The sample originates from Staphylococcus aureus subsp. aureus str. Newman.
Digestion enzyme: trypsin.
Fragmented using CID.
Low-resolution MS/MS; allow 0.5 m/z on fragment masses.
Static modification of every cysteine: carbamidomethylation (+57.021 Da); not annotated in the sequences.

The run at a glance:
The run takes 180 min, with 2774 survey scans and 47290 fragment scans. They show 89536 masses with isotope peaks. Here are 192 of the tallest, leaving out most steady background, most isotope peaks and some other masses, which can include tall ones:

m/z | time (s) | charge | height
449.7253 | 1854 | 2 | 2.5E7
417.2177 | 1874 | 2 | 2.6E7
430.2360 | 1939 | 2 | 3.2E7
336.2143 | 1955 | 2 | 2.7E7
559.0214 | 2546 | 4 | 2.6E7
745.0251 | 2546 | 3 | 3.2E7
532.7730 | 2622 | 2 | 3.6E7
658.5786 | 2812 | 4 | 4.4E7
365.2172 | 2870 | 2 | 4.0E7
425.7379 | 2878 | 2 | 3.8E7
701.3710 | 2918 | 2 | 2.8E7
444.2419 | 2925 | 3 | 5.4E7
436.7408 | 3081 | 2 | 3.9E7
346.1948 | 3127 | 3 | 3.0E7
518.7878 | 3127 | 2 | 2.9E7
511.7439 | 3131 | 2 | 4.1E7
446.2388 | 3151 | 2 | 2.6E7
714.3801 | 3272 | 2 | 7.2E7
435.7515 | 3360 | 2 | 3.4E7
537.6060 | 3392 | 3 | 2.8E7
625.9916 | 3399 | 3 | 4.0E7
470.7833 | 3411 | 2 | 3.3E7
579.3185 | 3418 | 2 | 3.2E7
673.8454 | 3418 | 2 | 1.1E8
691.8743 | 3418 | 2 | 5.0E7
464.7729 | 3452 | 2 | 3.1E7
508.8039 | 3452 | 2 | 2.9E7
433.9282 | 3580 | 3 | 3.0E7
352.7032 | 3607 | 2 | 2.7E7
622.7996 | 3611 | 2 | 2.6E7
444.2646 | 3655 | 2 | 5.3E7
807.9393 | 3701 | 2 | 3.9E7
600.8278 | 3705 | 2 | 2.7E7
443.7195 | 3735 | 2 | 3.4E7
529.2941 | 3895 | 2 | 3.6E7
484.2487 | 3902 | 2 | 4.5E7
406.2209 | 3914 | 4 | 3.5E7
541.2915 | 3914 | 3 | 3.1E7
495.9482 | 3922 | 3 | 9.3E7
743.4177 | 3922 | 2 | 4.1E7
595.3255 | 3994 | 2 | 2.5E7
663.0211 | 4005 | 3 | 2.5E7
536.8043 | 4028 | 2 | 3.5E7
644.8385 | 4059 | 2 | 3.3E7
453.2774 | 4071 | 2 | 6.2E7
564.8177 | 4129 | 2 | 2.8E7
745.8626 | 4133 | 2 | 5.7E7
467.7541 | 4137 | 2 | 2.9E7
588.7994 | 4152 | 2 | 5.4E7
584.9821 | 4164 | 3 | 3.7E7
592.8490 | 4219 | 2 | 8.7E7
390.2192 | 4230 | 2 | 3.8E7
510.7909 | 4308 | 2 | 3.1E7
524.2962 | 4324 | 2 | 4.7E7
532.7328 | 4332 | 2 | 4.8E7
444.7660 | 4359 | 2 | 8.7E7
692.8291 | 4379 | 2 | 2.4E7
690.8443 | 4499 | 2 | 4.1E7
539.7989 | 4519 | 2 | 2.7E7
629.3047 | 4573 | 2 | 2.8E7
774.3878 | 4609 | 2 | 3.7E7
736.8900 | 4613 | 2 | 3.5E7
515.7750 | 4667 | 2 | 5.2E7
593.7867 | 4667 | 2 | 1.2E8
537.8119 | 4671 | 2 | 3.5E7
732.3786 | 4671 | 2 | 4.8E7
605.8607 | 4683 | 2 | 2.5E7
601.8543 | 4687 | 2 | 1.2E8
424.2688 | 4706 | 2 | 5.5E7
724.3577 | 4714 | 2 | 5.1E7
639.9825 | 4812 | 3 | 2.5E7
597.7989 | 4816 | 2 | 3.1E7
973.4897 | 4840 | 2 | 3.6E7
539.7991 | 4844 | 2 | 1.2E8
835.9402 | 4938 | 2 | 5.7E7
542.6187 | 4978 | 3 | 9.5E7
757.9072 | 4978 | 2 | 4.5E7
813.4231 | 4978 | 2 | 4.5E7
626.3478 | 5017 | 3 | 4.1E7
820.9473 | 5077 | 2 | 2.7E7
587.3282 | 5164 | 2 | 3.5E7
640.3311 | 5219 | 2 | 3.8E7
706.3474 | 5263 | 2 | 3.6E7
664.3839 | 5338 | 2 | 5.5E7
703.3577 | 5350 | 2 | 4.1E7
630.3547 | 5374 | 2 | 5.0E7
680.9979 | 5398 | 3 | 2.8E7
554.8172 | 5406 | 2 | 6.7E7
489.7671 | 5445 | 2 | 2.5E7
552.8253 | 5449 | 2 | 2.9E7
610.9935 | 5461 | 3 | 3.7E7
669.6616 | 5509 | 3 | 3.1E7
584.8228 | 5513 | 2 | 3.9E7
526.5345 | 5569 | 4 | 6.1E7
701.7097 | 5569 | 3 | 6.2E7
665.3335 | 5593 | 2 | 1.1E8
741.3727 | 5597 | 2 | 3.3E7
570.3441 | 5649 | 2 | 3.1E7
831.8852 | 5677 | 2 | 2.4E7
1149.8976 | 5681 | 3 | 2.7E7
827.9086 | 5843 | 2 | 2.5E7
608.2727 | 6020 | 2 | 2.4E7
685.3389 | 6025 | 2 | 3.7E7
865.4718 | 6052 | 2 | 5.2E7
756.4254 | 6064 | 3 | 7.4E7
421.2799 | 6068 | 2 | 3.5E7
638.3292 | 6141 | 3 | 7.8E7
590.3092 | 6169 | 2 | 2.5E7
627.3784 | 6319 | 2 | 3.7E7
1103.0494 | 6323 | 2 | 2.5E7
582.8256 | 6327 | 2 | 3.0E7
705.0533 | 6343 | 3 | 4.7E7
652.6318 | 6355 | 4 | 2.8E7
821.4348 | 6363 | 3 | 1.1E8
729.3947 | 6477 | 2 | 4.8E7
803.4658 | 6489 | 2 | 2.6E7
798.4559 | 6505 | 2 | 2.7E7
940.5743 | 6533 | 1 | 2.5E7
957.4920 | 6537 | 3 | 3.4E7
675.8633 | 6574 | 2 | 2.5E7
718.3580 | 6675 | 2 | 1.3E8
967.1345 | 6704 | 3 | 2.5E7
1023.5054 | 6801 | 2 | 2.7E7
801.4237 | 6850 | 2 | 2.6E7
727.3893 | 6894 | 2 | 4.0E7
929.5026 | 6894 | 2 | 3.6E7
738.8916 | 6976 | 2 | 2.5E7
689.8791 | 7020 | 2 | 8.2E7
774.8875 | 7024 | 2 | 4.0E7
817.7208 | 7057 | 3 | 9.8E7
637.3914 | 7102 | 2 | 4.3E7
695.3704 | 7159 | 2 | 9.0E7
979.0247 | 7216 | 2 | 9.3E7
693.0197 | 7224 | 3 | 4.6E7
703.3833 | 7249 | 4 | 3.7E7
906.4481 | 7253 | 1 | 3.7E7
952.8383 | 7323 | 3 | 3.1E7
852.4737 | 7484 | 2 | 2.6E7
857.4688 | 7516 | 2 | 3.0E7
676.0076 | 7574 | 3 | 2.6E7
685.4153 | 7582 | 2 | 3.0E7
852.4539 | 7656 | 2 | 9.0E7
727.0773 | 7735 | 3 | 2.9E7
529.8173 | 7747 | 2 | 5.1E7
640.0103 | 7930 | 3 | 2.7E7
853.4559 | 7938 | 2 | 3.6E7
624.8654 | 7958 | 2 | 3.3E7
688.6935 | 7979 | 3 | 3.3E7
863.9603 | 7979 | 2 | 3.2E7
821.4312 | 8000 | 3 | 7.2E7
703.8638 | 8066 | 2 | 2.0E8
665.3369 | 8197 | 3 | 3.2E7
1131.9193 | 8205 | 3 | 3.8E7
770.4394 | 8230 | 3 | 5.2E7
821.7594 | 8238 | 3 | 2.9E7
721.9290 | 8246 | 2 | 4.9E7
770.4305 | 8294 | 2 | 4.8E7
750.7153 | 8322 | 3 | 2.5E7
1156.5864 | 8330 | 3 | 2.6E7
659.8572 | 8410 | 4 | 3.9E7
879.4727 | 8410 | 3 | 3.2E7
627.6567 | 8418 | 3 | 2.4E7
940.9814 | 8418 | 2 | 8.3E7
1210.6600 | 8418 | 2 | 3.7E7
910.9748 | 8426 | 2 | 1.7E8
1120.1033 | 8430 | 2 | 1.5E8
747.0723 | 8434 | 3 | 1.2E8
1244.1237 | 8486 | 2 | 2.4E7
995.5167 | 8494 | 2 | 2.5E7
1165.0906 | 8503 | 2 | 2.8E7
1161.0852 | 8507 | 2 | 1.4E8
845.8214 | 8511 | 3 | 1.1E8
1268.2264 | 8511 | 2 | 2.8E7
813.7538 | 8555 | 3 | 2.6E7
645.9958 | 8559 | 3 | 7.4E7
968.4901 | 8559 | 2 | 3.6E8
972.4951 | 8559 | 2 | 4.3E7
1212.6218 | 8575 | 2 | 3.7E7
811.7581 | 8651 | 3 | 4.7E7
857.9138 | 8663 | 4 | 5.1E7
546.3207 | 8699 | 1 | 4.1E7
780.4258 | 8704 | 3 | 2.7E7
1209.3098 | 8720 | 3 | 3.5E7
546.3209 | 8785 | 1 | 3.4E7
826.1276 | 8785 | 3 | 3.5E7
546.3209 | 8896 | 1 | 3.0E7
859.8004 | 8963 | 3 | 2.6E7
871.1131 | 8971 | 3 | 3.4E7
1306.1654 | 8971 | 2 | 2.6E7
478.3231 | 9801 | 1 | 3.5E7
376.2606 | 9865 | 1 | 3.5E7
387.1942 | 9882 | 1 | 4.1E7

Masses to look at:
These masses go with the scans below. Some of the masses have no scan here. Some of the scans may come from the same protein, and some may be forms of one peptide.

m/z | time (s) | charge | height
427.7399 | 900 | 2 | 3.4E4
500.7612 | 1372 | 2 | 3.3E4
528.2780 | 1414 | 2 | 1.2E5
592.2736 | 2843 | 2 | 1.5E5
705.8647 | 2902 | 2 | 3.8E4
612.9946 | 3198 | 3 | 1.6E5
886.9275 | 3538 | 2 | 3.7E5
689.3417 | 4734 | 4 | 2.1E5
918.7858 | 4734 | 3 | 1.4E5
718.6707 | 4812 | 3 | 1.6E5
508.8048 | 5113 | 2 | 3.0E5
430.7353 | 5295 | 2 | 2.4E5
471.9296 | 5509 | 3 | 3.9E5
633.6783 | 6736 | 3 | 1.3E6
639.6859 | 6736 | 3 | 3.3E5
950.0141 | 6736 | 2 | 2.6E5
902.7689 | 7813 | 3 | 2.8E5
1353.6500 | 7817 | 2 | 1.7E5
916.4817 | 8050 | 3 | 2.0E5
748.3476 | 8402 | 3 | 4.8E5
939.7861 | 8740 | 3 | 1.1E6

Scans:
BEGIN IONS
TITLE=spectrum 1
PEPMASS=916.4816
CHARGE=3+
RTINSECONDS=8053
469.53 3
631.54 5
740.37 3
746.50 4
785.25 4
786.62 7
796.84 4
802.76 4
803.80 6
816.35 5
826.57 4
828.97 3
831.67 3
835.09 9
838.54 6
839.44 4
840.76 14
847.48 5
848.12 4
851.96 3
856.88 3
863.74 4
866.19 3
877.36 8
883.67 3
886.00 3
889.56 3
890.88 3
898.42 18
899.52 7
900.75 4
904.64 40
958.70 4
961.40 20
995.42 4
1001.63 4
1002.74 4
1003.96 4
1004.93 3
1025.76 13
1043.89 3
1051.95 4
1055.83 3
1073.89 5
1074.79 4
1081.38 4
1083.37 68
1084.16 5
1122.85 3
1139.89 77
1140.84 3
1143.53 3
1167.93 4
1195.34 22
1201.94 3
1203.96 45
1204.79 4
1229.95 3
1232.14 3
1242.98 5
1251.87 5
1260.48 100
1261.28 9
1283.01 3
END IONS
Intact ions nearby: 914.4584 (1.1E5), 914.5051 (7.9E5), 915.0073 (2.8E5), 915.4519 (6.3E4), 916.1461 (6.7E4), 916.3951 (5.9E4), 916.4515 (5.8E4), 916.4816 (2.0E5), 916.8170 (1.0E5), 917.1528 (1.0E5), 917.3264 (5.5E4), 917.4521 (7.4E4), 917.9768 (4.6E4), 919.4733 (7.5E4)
Suggested sequence: VQLQLDELNSQLQELEAYRIESK picked at isotope +1
Est. probability: 0.95
Also possible: n/a
From: Uncharacterized protein (NWMN_0039, A0A0H3K673)
Peak labels:
826.57 → b7
840.76 → y21^3+
847.48 → y14^2+
904.64 → y15^2+
961.40 → y16^2+
995.42 → y8
1025.76 → y17^2+
1083.37 → y18^2+
1139.89 → y19^2+
1203.96 → y20^2+
1260.48 → y21^2+

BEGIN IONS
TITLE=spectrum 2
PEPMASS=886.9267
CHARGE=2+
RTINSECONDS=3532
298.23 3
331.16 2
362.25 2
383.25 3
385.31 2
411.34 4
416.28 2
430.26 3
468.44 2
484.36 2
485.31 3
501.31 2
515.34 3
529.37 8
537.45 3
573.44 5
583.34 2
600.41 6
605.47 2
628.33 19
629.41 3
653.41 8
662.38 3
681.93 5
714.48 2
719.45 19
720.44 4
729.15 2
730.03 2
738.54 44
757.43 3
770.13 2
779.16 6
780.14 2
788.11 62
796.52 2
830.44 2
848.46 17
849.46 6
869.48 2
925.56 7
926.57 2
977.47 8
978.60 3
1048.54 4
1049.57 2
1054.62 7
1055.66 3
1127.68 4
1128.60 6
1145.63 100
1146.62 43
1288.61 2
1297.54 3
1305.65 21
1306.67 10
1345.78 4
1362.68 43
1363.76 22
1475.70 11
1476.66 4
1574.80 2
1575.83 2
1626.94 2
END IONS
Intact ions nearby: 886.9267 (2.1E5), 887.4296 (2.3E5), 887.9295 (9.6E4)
Suggested sequence: VVVLGCPAEEGGENGSAK
Est. probability: 0.99
Also possible: n/a
From: Peptidase M20 domain-containing protein 2 (NWMN_2037, A0A0H3KI11)
Peak labels:
298.23 → b3
362.25 → y4
411.34 → b4
468.44 → b5
573.44 → y12^2+
600.41 → a6
605.47 → y6
628.33 → b6
629.41 → b6 isotope
653.41 → y13^2+
662.38 → y7
681.93 → y14^2+
719.45 → y8
720.44 → y8 isotope
738.54 → y15^2+
788.11 → y16^2+
796.52 → b8
830.44 → y9-H2O
848.46 → y9
849.46 → y9 isotope
925.56 → b9
926.57 → b9 isotope
977.47 → y10
978.60 → y10 isotope
1048.54 → y11
1049.57 → y11 isotope
1054.62 → b10
1055.66 → b10 isotope
1127.68 → y12-H2O
1128.60 → y12-NH3
1145.63 → y12
1146.62 → y12 isotope
1288.61 → y13-NH3
1305.65 → y13
1306.67 → y13 isotope
1362.68 → y14
1363.76 → y14 isotope
1475.70 → y15
1476.66 → y15 isotope
1574.80 → y16
1575.83 → y16 isotope
1626.94 → b17

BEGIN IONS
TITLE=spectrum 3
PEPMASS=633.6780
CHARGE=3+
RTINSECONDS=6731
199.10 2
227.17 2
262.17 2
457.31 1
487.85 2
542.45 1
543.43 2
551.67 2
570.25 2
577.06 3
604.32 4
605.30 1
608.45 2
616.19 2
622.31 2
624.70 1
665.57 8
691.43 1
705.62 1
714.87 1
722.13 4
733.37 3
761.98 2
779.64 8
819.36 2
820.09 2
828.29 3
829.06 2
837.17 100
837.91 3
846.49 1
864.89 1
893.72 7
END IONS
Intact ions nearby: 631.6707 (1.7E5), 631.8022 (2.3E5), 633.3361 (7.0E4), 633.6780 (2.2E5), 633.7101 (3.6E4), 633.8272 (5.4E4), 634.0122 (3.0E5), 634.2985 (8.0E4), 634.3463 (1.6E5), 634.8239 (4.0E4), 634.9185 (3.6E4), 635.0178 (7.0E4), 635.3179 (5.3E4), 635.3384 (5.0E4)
Suggested sequence: LIDDINLQKLENLDSR
Est. probability: 0.99
Also possible: n/a
From: Uncharacterized protein (NWMN_1374, A0A0H3KCT4)
Peak labels:
199.10 → a2
262.17 → y2
487.85 → y8^2+
551.67 → y9^2+
604.32 → y5
605.30 → y5 isotope
608.45 → y10^2+
665.57 → y11^2+
722.13 → y12^2+
733.37 → y6
779.64 → y13^2+
837.17 → y14^2+
893.72 → y15^2+

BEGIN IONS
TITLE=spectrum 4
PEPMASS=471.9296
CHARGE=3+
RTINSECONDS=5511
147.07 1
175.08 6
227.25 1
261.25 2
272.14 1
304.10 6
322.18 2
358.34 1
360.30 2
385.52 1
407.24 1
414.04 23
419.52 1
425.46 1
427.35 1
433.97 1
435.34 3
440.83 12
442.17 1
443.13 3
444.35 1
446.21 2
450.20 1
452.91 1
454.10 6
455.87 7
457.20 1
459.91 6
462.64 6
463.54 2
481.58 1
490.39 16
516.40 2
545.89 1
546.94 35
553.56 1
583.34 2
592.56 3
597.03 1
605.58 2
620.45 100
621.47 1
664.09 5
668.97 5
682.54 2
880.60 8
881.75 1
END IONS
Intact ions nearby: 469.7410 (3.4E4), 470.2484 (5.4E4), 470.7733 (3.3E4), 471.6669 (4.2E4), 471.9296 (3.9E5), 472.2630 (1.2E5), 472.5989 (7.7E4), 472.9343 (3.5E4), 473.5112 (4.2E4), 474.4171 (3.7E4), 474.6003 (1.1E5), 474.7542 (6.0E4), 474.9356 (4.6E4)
Suggested sequence: SSFLVPSLIEGHK
Est. probability: 0.99
Also possible: n/a
From: Putative hemin transport system permease protein HrtB (NWMN_0250, A0A0H3K6N2)
Peak labels:
175.08 → b2
304.10 → b3-H2O
414.04 → y11^3+
435.34 → b4
440.83 → y8^2+
443.13 → y12^3+
490.39 → y9^2+
546.94 → y10^2+
583.34 → y5
620.45 → y11^2+
664.09 → y12^2+
880.60 → y8
881.75 → y8 isotope

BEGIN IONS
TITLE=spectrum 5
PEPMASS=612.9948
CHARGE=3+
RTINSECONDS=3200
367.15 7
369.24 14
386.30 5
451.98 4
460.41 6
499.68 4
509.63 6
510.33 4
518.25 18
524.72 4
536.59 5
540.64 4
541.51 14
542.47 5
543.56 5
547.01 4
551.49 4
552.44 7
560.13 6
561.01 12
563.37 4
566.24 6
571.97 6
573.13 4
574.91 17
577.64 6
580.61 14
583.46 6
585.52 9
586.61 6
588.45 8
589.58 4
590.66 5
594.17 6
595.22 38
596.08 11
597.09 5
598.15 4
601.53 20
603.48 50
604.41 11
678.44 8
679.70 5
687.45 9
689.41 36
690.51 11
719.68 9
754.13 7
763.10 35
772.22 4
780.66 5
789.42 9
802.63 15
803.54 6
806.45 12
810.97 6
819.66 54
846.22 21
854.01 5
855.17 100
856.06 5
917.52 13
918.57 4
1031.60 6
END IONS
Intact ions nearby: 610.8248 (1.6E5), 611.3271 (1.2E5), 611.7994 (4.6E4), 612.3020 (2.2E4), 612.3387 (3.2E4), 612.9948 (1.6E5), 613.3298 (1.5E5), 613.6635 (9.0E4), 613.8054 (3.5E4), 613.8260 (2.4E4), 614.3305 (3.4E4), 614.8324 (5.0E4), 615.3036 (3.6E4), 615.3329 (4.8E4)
Suggested sequence: KAISYDKNDITQEAIK
Est. probability: 0.99
Also possible: n/a
From: Uncharacterized protein (NWMN_1374, A0A0H3KCT4)
Peak labels:
518.25 → b9^2+
563.37 → b5
574.91 → b10^2+
580.61 → y10^2+
588.45 → y5
678.44 → b6
689.41 → y6
690.51 → y6 isotope
719.68 → y12^2+
763.10 → y13^2+
789.42 → b14^2+ or b7-NH3
802.63 → y7
803.54 → y7 isotope
806.45 → b7
819.66 → y14^2+
846.22 → b15^2+ or y15-H2O^2+
855.17 → y15^2+
917.52 → y8
918.57 → y8 isotope
1031.60 → y9

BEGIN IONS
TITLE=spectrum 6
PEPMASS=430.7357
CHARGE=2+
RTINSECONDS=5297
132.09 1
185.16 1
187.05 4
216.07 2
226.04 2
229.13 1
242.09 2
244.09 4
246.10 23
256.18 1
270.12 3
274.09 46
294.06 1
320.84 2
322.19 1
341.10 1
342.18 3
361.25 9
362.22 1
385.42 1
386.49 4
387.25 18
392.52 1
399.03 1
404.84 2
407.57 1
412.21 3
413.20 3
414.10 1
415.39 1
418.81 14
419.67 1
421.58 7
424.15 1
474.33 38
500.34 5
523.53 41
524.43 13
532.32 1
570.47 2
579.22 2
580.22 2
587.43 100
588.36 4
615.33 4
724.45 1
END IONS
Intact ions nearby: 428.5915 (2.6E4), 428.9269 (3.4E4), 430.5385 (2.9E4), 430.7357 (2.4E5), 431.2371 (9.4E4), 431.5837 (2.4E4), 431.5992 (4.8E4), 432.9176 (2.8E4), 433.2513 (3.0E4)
Suggested sequence: SWLLDAR
Est. probability: 0.99
Also possible: n/a
From: Oligopeptide transport ATP-binding protein (oppD, A0A0H3K7U1)
Peak labels:
246.10 → y2 or a2
274.09 → b2
361.25 → y3
362.22 → y3 isotope
387.25 → b3
474.33 → y4
500.34 → b4
570.47 → y5-NH3
587.43 → y5
588.36 → y5 isotope
615.33 → b5

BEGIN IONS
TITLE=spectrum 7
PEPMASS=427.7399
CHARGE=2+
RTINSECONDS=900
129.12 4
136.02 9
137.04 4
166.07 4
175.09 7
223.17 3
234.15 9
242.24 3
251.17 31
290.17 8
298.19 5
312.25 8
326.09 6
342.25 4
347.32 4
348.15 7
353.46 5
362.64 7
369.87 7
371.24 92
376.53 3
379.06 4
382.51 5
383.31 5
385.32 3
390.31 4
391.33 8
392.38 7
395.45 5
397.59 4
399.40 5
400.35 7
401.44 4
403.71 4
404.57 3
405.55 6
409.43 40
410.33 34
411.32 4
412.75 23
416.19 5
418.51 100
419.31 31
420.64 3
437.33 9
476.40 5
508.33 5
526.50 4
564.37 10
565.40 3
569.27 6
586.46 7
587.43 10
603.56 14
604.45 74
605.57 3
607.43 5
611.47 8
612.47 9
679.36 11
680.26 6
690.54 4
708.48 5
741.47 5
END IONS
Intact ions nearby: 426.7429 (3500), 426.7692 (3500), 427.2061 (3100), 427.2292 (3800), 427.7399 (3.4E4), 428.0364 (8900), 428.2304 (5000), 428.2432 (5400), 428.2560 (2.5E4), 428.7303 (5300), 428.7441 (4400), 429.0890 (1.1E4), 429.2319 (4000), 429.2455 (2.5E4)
Suggested sequence: IHQEVTK
Est. probability: 0.99
Also possible: n/a
From: Acetyl-coenzyme A carboxylase carboxyl transferase subunit beta (accD, A6QHN5)
Peak labels:
129.12 → y1-H2O
223.17 → a2
234.15 → b2-NH3
251.17 → b2
347.32 → y3
371.24 → y6^2+
379.06 → b3
418.51 → parent-H2O^2+
476.40 → y4
508.33 → b4
587.43 → y5-NH3
604.45 → y5
605.57 → y5 isotope
607.43 → b5
708.48 → b6
741.47 → y6

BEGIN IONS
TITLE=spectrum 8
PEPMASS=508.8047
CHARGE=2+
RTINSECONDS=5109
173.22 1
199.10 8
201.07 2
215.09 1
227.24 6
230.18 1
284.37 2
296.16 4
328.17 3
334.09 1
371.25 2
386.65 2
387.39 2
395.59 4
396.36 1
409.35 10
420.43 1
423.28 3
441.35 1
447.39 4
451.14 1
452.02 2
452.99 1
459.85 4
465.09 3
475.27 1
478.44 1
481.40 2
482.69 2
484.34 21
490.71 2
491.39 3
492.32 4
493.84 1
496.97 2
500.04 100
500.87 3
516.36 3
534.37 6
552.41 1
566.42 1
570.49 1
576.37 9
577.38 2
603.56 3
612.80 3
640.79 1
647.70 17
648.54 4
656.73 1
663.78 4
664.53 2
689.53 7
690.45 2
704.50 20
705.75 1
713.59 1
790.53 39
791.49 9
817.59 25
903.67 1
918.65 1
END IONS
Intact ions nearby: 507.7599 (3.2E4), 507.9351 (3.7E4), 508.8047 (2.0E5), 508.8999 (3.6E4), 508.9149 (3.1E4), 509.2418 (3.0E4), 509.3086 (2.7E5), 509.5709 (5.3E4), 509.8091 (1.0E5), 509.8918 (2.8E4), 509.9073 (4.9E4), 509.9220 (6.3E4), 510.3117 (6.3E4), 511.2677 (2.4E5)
Suggested sequence: LLTLEYVR[Label:13C(6)15N(4)]
Est. probability: 0.99
Also possible: n/a
From: UDP-glucose 4-epimerase (capE, A0A0H3K6B9)
Peak labels:
227.24 → b2
328.17 → b3
423.28 → b4-H2O
447.39 → y3
500.04 → parent-H2O^2+
576.37 → y4
577.38 → y4 isotope
689.53 → y5
690.45 → y5 isotope
790.53 → y6
791.49 → y6 isotope

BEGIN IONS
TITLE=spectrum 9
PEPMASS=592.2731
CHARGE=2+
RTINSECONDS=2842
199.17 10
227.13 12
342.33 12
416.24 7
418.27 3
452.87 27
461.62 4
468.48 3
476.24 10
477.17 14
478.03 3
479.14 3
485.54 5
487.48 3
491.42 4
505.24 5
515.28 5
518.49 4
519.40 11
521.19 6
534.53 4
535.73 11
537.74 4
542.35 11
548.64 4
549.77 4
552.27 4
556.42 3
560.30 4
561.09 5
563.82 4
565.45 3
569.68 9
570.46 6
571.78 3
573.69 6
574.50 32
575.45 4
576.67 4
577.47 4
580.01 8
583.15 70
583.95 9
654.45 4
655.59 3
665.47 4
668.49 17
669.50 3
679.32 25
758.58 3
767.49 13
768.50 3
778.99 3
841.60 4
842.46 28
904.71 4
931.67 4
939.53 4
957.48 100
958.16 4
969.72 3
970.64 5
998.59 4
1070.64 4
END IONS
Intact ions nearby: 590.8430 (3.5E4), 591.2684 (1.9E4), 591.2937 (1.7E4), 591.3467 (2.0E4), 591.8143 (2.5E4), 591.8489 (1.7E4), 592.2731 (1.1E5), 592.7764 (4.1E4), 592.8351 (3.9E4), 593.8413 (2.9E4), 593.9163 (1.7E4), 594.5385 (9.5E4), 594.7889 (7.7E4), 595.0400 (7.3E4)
Suggested sequence: IIDYCTENR
Est. probability: 0.99
Also possible: n/a
From: Acetyl-coenzyme A carboxylase carboxyl transferase subunit beta (accD, A6QHN5)
Peak labels:
199.17 → a2
227.13 → b2
342.33 → b3
418.27 → y3
519.40 → y4
535.73 → y8^2+
583.15 → parent-H2O^2+
665.47 → b5
679.32 → y5
842.46 → y6
939.53 → y7-H2O
957.48 → y7
1070.64 → y8

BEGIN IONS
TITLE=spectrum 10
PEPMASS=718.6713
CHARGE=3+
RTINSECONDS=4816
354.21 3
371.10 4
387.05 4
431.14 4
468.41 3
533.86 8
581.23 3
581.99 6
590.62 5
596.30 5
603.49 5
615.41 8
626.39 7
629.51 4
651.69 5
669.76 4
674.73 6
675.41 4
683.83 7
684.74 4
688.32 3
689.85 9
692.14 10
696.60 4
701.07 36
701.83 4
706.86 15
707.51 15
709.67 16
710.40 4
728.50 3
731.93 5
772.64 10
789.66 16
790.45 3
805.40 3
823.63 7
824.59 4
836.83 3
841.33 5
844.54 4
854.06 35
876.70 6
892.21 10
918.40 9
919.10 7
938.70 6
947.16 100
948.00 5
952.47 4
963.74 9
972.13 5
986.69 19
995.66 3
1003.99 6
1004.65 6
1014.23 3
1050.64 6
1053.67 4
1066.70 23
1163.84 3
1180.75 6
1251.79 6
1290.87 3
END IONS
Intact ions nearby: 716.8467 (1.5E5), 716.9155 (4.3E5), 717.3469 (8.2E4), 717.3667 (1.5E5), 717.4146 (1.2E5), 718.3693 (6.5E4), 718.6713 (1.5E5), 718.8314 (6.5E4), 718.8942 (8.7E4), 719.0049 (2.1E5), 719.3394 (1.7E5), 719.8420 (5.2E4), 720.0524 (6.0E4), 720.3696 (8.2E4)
Suggested sequence: FNGEEDNSYYYPVIK[Label:13C(6)15N(2)]DGK[Label:13C(6)15N(2)]
Est. probability: 0.99
Also possible: n/a
From: Staphopain B (sspB, P0C1S6)
Peak labels:
431.14 → b4-NH3
692.14 → b6 or b11^2+
772.64 → y7
789.66 → y13^2+ or b13^2+
854.06 → y14^2+
918.40 → y15^2+
947.16 → y16^2+
963.74 → b16-NH3^2+
972.13 → b16^2+
1003.99 → y17^2+

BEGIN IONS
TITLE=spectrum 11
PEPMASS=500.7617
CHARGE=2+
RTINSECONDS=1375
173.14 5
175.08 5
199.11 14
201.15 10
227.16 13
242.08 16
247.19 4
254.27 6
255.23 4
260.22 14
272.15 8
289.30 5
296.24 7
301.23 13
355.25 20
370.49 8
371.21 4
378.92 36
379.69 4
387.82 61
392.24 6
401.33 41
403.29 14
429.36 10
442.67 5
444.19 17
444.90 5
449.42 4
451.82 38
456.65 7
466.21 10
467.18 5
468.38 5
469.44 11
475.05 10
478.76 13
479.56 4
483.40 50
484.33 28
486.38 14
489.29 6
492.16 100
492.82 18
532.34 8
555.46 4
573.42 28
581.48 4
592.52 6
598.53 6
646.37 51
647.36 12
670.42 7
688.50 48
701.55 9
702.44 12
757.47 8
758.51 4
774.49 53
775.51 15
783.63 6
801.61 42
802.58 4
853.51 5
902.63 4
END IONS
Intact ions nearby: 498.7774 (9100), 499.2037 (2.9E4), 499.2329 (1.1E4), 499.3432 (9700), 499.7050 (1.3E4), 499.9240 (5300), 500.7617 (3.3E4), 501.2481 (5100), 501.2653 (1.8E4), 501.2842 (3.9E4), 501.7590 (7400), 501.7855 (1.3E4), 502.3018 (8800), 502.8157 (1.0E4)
Suggested sequence: LLQNENNR
Est. probability: 0.99
Also possible: n/a
From: Uncharacterized protein (NWMN_0039, A0A0H3K673)
Peak labels:
175.08 → y1
199.11 → a2
227.16 → b2
272.15 → y2-NH3
289.30 → y2
355.25 → b3
387.82 → y6^2+
403.29 → y3
444.19 → y7^2+
469.44 → b4
492.16 → parent-H2O^2+
532.34 → y4
598.53 → b5
646.37 → y5
647.36 → y5 isotope
757.47 → y6-NH3
758.51 → y6-NH3 isotope
774.49 → y6
775.51 → y6 isotope

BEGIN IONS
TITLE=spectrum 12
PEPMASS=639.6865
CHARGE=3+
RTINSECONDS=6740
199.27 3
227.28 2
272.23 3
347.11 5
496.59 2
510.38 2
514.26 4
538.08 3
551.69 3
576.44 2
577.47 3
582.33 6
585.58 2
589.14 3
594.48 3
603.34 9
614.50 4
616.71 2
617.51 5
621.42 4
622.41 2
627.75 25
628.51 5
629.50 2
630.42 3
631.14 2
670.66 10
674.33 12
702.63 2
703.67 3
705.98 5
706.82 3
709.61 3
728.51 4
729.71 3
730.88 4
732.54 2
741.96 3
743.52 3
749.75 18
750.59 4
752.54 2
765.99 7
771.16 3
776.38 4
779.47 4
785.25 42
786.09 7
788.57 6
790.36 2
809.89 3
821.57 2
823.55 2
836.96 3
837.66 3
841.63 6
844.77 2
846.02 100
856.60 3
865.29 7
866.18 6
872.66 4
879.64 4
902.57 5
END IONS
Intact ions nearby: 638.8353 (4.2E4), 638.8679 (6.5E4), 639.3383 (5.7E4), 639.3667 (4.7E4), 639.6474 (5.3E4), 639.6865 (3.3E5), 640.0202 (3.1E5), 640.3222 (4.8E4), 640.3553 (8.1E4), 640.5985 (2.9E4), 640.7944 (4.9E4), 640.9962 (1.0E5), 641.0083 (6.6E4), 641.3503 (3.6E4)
Suggested sequence: LIDDINLQK[Label:13C(6)15N(2)]LENLDSR[Label:13C(6)15N(4)]
Est. probability: 0.99
Also possible: n/a
From: Uncharacterized protein (NWMN_1374, A0A0H3KCT4)
Peak labels:
227.28 → b2
272.23 → y2
674.33 → y11^2+
846.02 → y14^2+

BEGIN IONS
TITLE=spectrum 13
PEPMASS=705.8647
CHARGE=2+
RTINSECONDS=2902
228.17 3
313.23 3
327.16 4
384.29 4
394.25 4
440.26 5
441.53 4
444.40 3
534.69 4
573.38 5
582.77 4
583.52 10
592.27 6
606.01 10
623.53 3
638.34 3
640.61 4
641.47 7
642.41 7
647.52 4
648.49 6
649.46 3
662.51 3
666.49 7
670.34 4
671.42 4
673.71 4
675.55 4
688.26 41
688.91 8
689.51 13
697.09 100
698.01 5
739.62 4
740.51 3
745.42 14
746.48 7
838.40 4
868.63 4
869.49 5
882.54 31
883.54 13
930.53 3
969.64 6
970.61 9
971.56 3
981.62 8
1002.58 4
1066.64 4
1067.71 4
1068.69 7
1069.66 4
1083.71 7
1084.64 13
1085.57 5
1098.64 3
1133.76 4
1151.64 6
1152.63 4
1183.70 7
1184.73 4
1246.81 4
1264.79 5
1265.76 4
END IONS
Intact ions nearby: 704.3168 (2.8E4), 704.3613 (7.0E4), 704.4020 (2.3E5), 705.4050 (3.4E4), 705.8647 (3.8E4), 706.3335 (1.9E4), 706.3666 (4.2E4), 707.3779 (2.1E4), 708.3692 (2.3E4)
Suggested sequence: EAAASVHGDEALIK
Est. probability: 0.99
Also possible: n/a
From: Peptidase M20 domain-containing protein 2 (NWMN_2037, A0A0H3KI11)
Peak labels:
444.40 → y4
573.38 → y5
606.01 → y12^2+
641.47 → y13^2+
666.49 → b7
688.26 → y6
697.09 → parent-H2O^2+
745.42 → y7
746.48 → y7 isotope
838.40 → b9
882.54 → y8
883.54 → y8 isotope
981.62 → y9
1068.69 → y10
1069.66 → y10 isotope
1151.64 → b12
1152.63 → b12 isotope

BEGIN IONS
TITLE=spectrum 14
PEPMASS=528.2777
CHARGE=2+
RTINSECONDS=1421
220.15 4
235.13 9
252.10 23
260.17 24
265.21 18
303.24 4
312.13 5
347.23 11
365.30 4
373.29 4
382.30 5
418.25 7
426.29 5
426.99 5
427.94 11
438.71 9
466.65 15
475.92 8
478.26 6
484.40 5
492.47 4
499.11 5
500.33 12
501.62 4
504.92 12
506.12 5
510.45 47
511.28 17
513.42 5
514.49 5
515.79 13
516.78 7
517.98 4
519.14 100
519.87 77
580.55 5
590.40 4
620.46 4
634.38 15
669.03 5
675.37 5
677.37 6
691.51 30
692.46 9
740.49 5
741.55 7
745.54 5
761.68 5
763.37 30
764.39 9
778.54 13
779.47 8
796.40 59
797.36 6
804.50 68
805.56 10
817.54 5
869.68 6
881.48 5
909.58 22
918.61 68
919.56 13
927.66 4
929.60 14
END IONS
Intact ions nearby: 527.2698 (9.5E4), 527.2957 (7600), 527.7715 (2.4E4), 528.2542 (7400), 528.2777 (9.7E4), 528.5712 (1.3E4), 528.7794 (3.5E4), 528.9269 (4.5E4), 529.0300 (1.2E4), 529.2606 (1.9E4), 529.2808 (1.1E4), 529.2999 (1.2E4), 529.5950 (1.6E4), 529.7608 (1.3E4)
Suggested sequence: HNLTNSEIK
Est. probability: 0.99
Also possible: n/a
From: Uncharacterized protein (NWMN_0925, A0A0H3K807)
Peak labels:
235.13 → b2-NH3
252.10 → b2
260.17 → y2
347.23 → b3-H2O
365.30 → b3
519.14 → parent-H2O^2+
580.55 → b5
590.40 → y5
691.51 → y6
692.46 → y6 isotope
778.54 → b7-H2O
796.40 → b7
797.36 → b7 isotope
804.50 → y7
805.56 → y7 isotope
881.48 → a8
909.58 → b8
918.61 → y8
919.56 → y8 isotope

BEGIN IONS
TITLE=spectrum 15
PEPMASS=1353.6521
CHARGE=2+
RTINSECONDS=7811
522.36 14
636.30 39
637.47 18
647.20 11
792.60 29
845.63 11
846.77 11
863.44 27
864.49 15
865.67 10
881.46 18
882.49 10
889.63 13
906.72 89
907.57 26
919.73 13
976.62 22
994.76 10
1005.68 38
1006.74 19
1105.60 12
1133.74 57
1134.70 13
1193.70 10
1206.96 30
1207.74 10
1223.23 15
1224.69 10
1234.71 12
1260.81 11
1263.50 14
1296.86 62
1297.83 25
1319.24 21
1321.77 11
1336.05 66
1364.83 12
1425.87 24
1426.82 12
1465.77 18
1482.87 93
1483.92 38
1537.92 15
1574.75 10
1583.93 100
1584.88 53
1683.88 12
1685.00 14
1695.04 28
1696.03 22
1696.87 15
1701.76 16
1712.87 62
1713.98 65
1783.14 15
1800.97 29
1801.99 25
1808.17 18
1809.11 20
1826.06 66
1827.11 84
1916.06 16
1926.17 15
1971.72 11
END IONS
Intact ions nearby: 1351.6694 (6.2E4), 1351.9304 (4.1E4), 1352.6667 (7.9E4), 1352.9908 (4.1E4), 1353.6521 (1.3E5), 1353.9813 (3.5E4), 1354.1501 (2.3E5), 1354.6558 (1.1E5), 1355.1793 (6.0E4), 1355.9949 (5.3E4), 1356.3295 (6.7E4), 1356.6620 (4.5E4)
Suggested sequence: ATSEYETVLETGEYQVNGVNLFSR
Est. probability: 0.99
Also possible: n/a
From: Uncharacterized protein (NWMN_1374, A0A0H3KCT4)
Peak labels:
522.36 → y4
636.30 → y5
637.47 → y5 isotope
792.60 → y7
863.44 → b8-H2O
864.49 → b8-H2O isotope
881.46 → b8
882.49 → b8 isotope
889.63 → y8-NH3
906.72 → y8
907.57 → y8 isotope
976.62 → b9-H2O
994.76 → b9
1005.68 → y9
1006.74 → y9 isotope
1105.60 → b10-H2O
1133.74 → y10
1134.70 → y10 isotope
1224.69 → b11
1296.86 → y11
1297.83 → y11 isotope
1425.87 → y12
1426.82 → y12 isotope
1482.87 → y13
1483.92 → y13 isotope
1583.93 → y14
1584.88 → y14 isotope
1683.88 → b15-H2O
1695.04 → y15-H2O
1696.03 → y15-H2O isotope
1701.76 → b15
1712.87 → y15
1713.98 → y15 isotope
1800.97 → b16
1801.99 → b16 isotope
1826.06 → y16
1827.11 → y16 isotope

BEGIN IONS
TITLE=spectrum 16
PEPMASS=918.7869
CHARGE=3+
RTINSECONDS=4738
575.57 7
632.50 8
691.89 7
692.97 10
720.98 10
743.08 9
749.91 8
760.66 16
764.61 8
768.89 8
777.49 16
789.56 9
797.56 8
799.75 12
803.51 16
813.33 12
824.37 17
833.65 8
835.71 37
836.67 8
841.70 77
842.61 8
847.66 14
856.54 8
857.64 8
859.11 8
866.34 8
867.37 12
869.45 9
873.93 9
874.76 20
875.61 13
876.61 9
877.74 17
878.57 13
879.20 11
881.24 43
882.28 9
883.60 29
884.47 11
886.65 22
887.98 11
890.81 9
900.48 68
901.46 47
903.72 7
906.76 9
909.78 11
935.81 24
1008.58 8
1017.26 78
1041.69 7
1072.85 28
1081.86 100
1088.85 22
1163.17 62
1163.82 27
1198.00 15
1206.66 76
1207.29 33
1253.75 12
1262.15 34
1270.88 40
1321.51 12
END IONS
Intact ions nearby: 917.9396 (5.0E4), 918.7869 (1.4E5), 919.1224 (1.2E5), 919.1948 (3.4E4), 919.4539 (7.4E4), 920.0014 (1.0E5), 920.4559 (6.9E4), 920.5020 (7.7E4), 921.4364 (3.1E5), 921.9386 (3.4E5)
Suggested sequence: ITQSYEYNSDNTHILTVEEIKEK
Est. probability: 0.99
Also possible: n/a
From: UDP-glucose 4-epimerase (capE, A0A0H3K6B9)
Peak labels:
777.49 → b13^2+ or y13^2+
847.66 → y21^3+
856.54 → y7-H2O
867.37 → b7-H2O
881.24 → y22^3+
890.81 → b15^2+
935.81 → y16^2+
1017.26 → y17^2+
1081.86 → y18^2+
1163.17 → y19^2+
1206.66 → y20^2+
1270.88 → y21^2+
1321.51 → y22^2+

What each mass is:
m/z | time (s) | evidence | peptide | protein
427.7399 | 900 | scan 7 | IHQEVTK | accD
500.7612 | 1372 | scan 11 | LLQNENNR | Uncharacterized protein (A0A0H3K673)
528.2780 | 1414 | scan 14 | HNLTNSEIK | Uncharacterized protein (A0A0H3K807)
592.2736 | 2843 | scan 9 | IIDYCTENR | accD
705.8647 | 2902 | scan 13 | EAAASVHGDEALIK | Peptidase M20 domain-containing protein 2 (A0A0H3KI11)
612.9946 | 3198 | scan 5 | KAISYDKNDITQEAIK | Uncharacterized protein (A0A0H3KCT4)
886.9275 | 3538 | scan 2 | VVVLGCPAEEGGENGSAK | Peptidase M20 domain-containing protein 2 (A0A0H3KI11)
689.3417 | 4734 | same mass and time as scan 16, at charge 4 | ITQSYEYNSDNTHILTVEEIKEK | capE
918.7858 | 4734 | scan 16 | ITQSYEYNSDNTHILTVEEIKEK | capE
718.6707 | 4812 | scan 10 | FNGEEDNSYYYPVIK[Label:13C(6)15N(2)]DGK[Label:13C(6)15N(2)] | sspB
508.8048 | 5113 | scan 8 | LLTLEYVR[Label:13C(6)15N(4)] | capE
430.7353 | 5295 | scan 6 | SWLLDAR | oppD
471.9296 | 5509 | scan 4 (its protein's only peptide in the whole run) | SSFLVPSLIEGHK | Putative hemin transport system permease protein HrtB (A0A0H3K6N2) (rests on one peptide)
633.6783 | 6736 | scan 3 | LIDDINLQKLENLDSR | Uncharacterized protein (A0A0H3KCT4)
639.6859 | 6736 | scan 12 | LIDDINLQK[Label:13C(6)15N(2)]LENLDSR[Label:13C(6)15N(4)] | Uncharacterized protein (A0A0H3KCT4)
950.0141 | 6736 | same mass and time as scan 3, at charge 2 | LIDDINLQKLENLDSR | Uncharacterized protein (A0A0H3KCT4)
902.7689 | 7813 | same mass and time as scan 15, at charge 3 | ATSEYETVLETGEYQVNGVNLFSR | Uncharacterized protein (A0A0H3KCT4)
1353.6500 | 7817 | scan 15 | ATSEYETVLETGEYQVNGVNLFSR | Uncharacterized protein (A0A0H3KCT4)
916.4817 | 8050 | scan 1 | VQLQLDELNSQLQELEAYRIESK picked at isotope +1 | Uncharacterized protein (A0A0H3K673)
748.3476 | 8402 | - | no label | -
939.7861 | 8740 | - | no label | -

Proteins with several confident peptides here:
- Scans 1 and 11: 2 peptides of Uncharacterized protein (NWMN_0039, A0A0H3K673). These scans cover residues 457-464 and 632-654 of its 1050 residues.
- Scans 2 and 13: 2 peptides of Peptidase M20 domain-containing protein 2 (NWMN_2037, A0A0H3KI11). These scans cover residues 120-137 and 347-360 of its 394 residues.
- Scans 3, 5, 12 and 15: 3 peptides of Uncharacterized protein (NWMN_1374, A0A0H3KCT4). These scans cover residues 7-22, 149-172 and 206-221 of its 414 residues.
- Scans 7 and 9: 2 peptides of Acetyl-coenzyme A carboxylase carboxyl transferase subunit beta (accD, A6QHN5). These scans cover residues 148-156 and 279-285 of its 285 residues.
- Scans 8 and 16: 2 peptides of UDP-glucose 4-epimerase (capE, A0A0H3K6B9). These scans cover residues 301-331 of its 342 residues.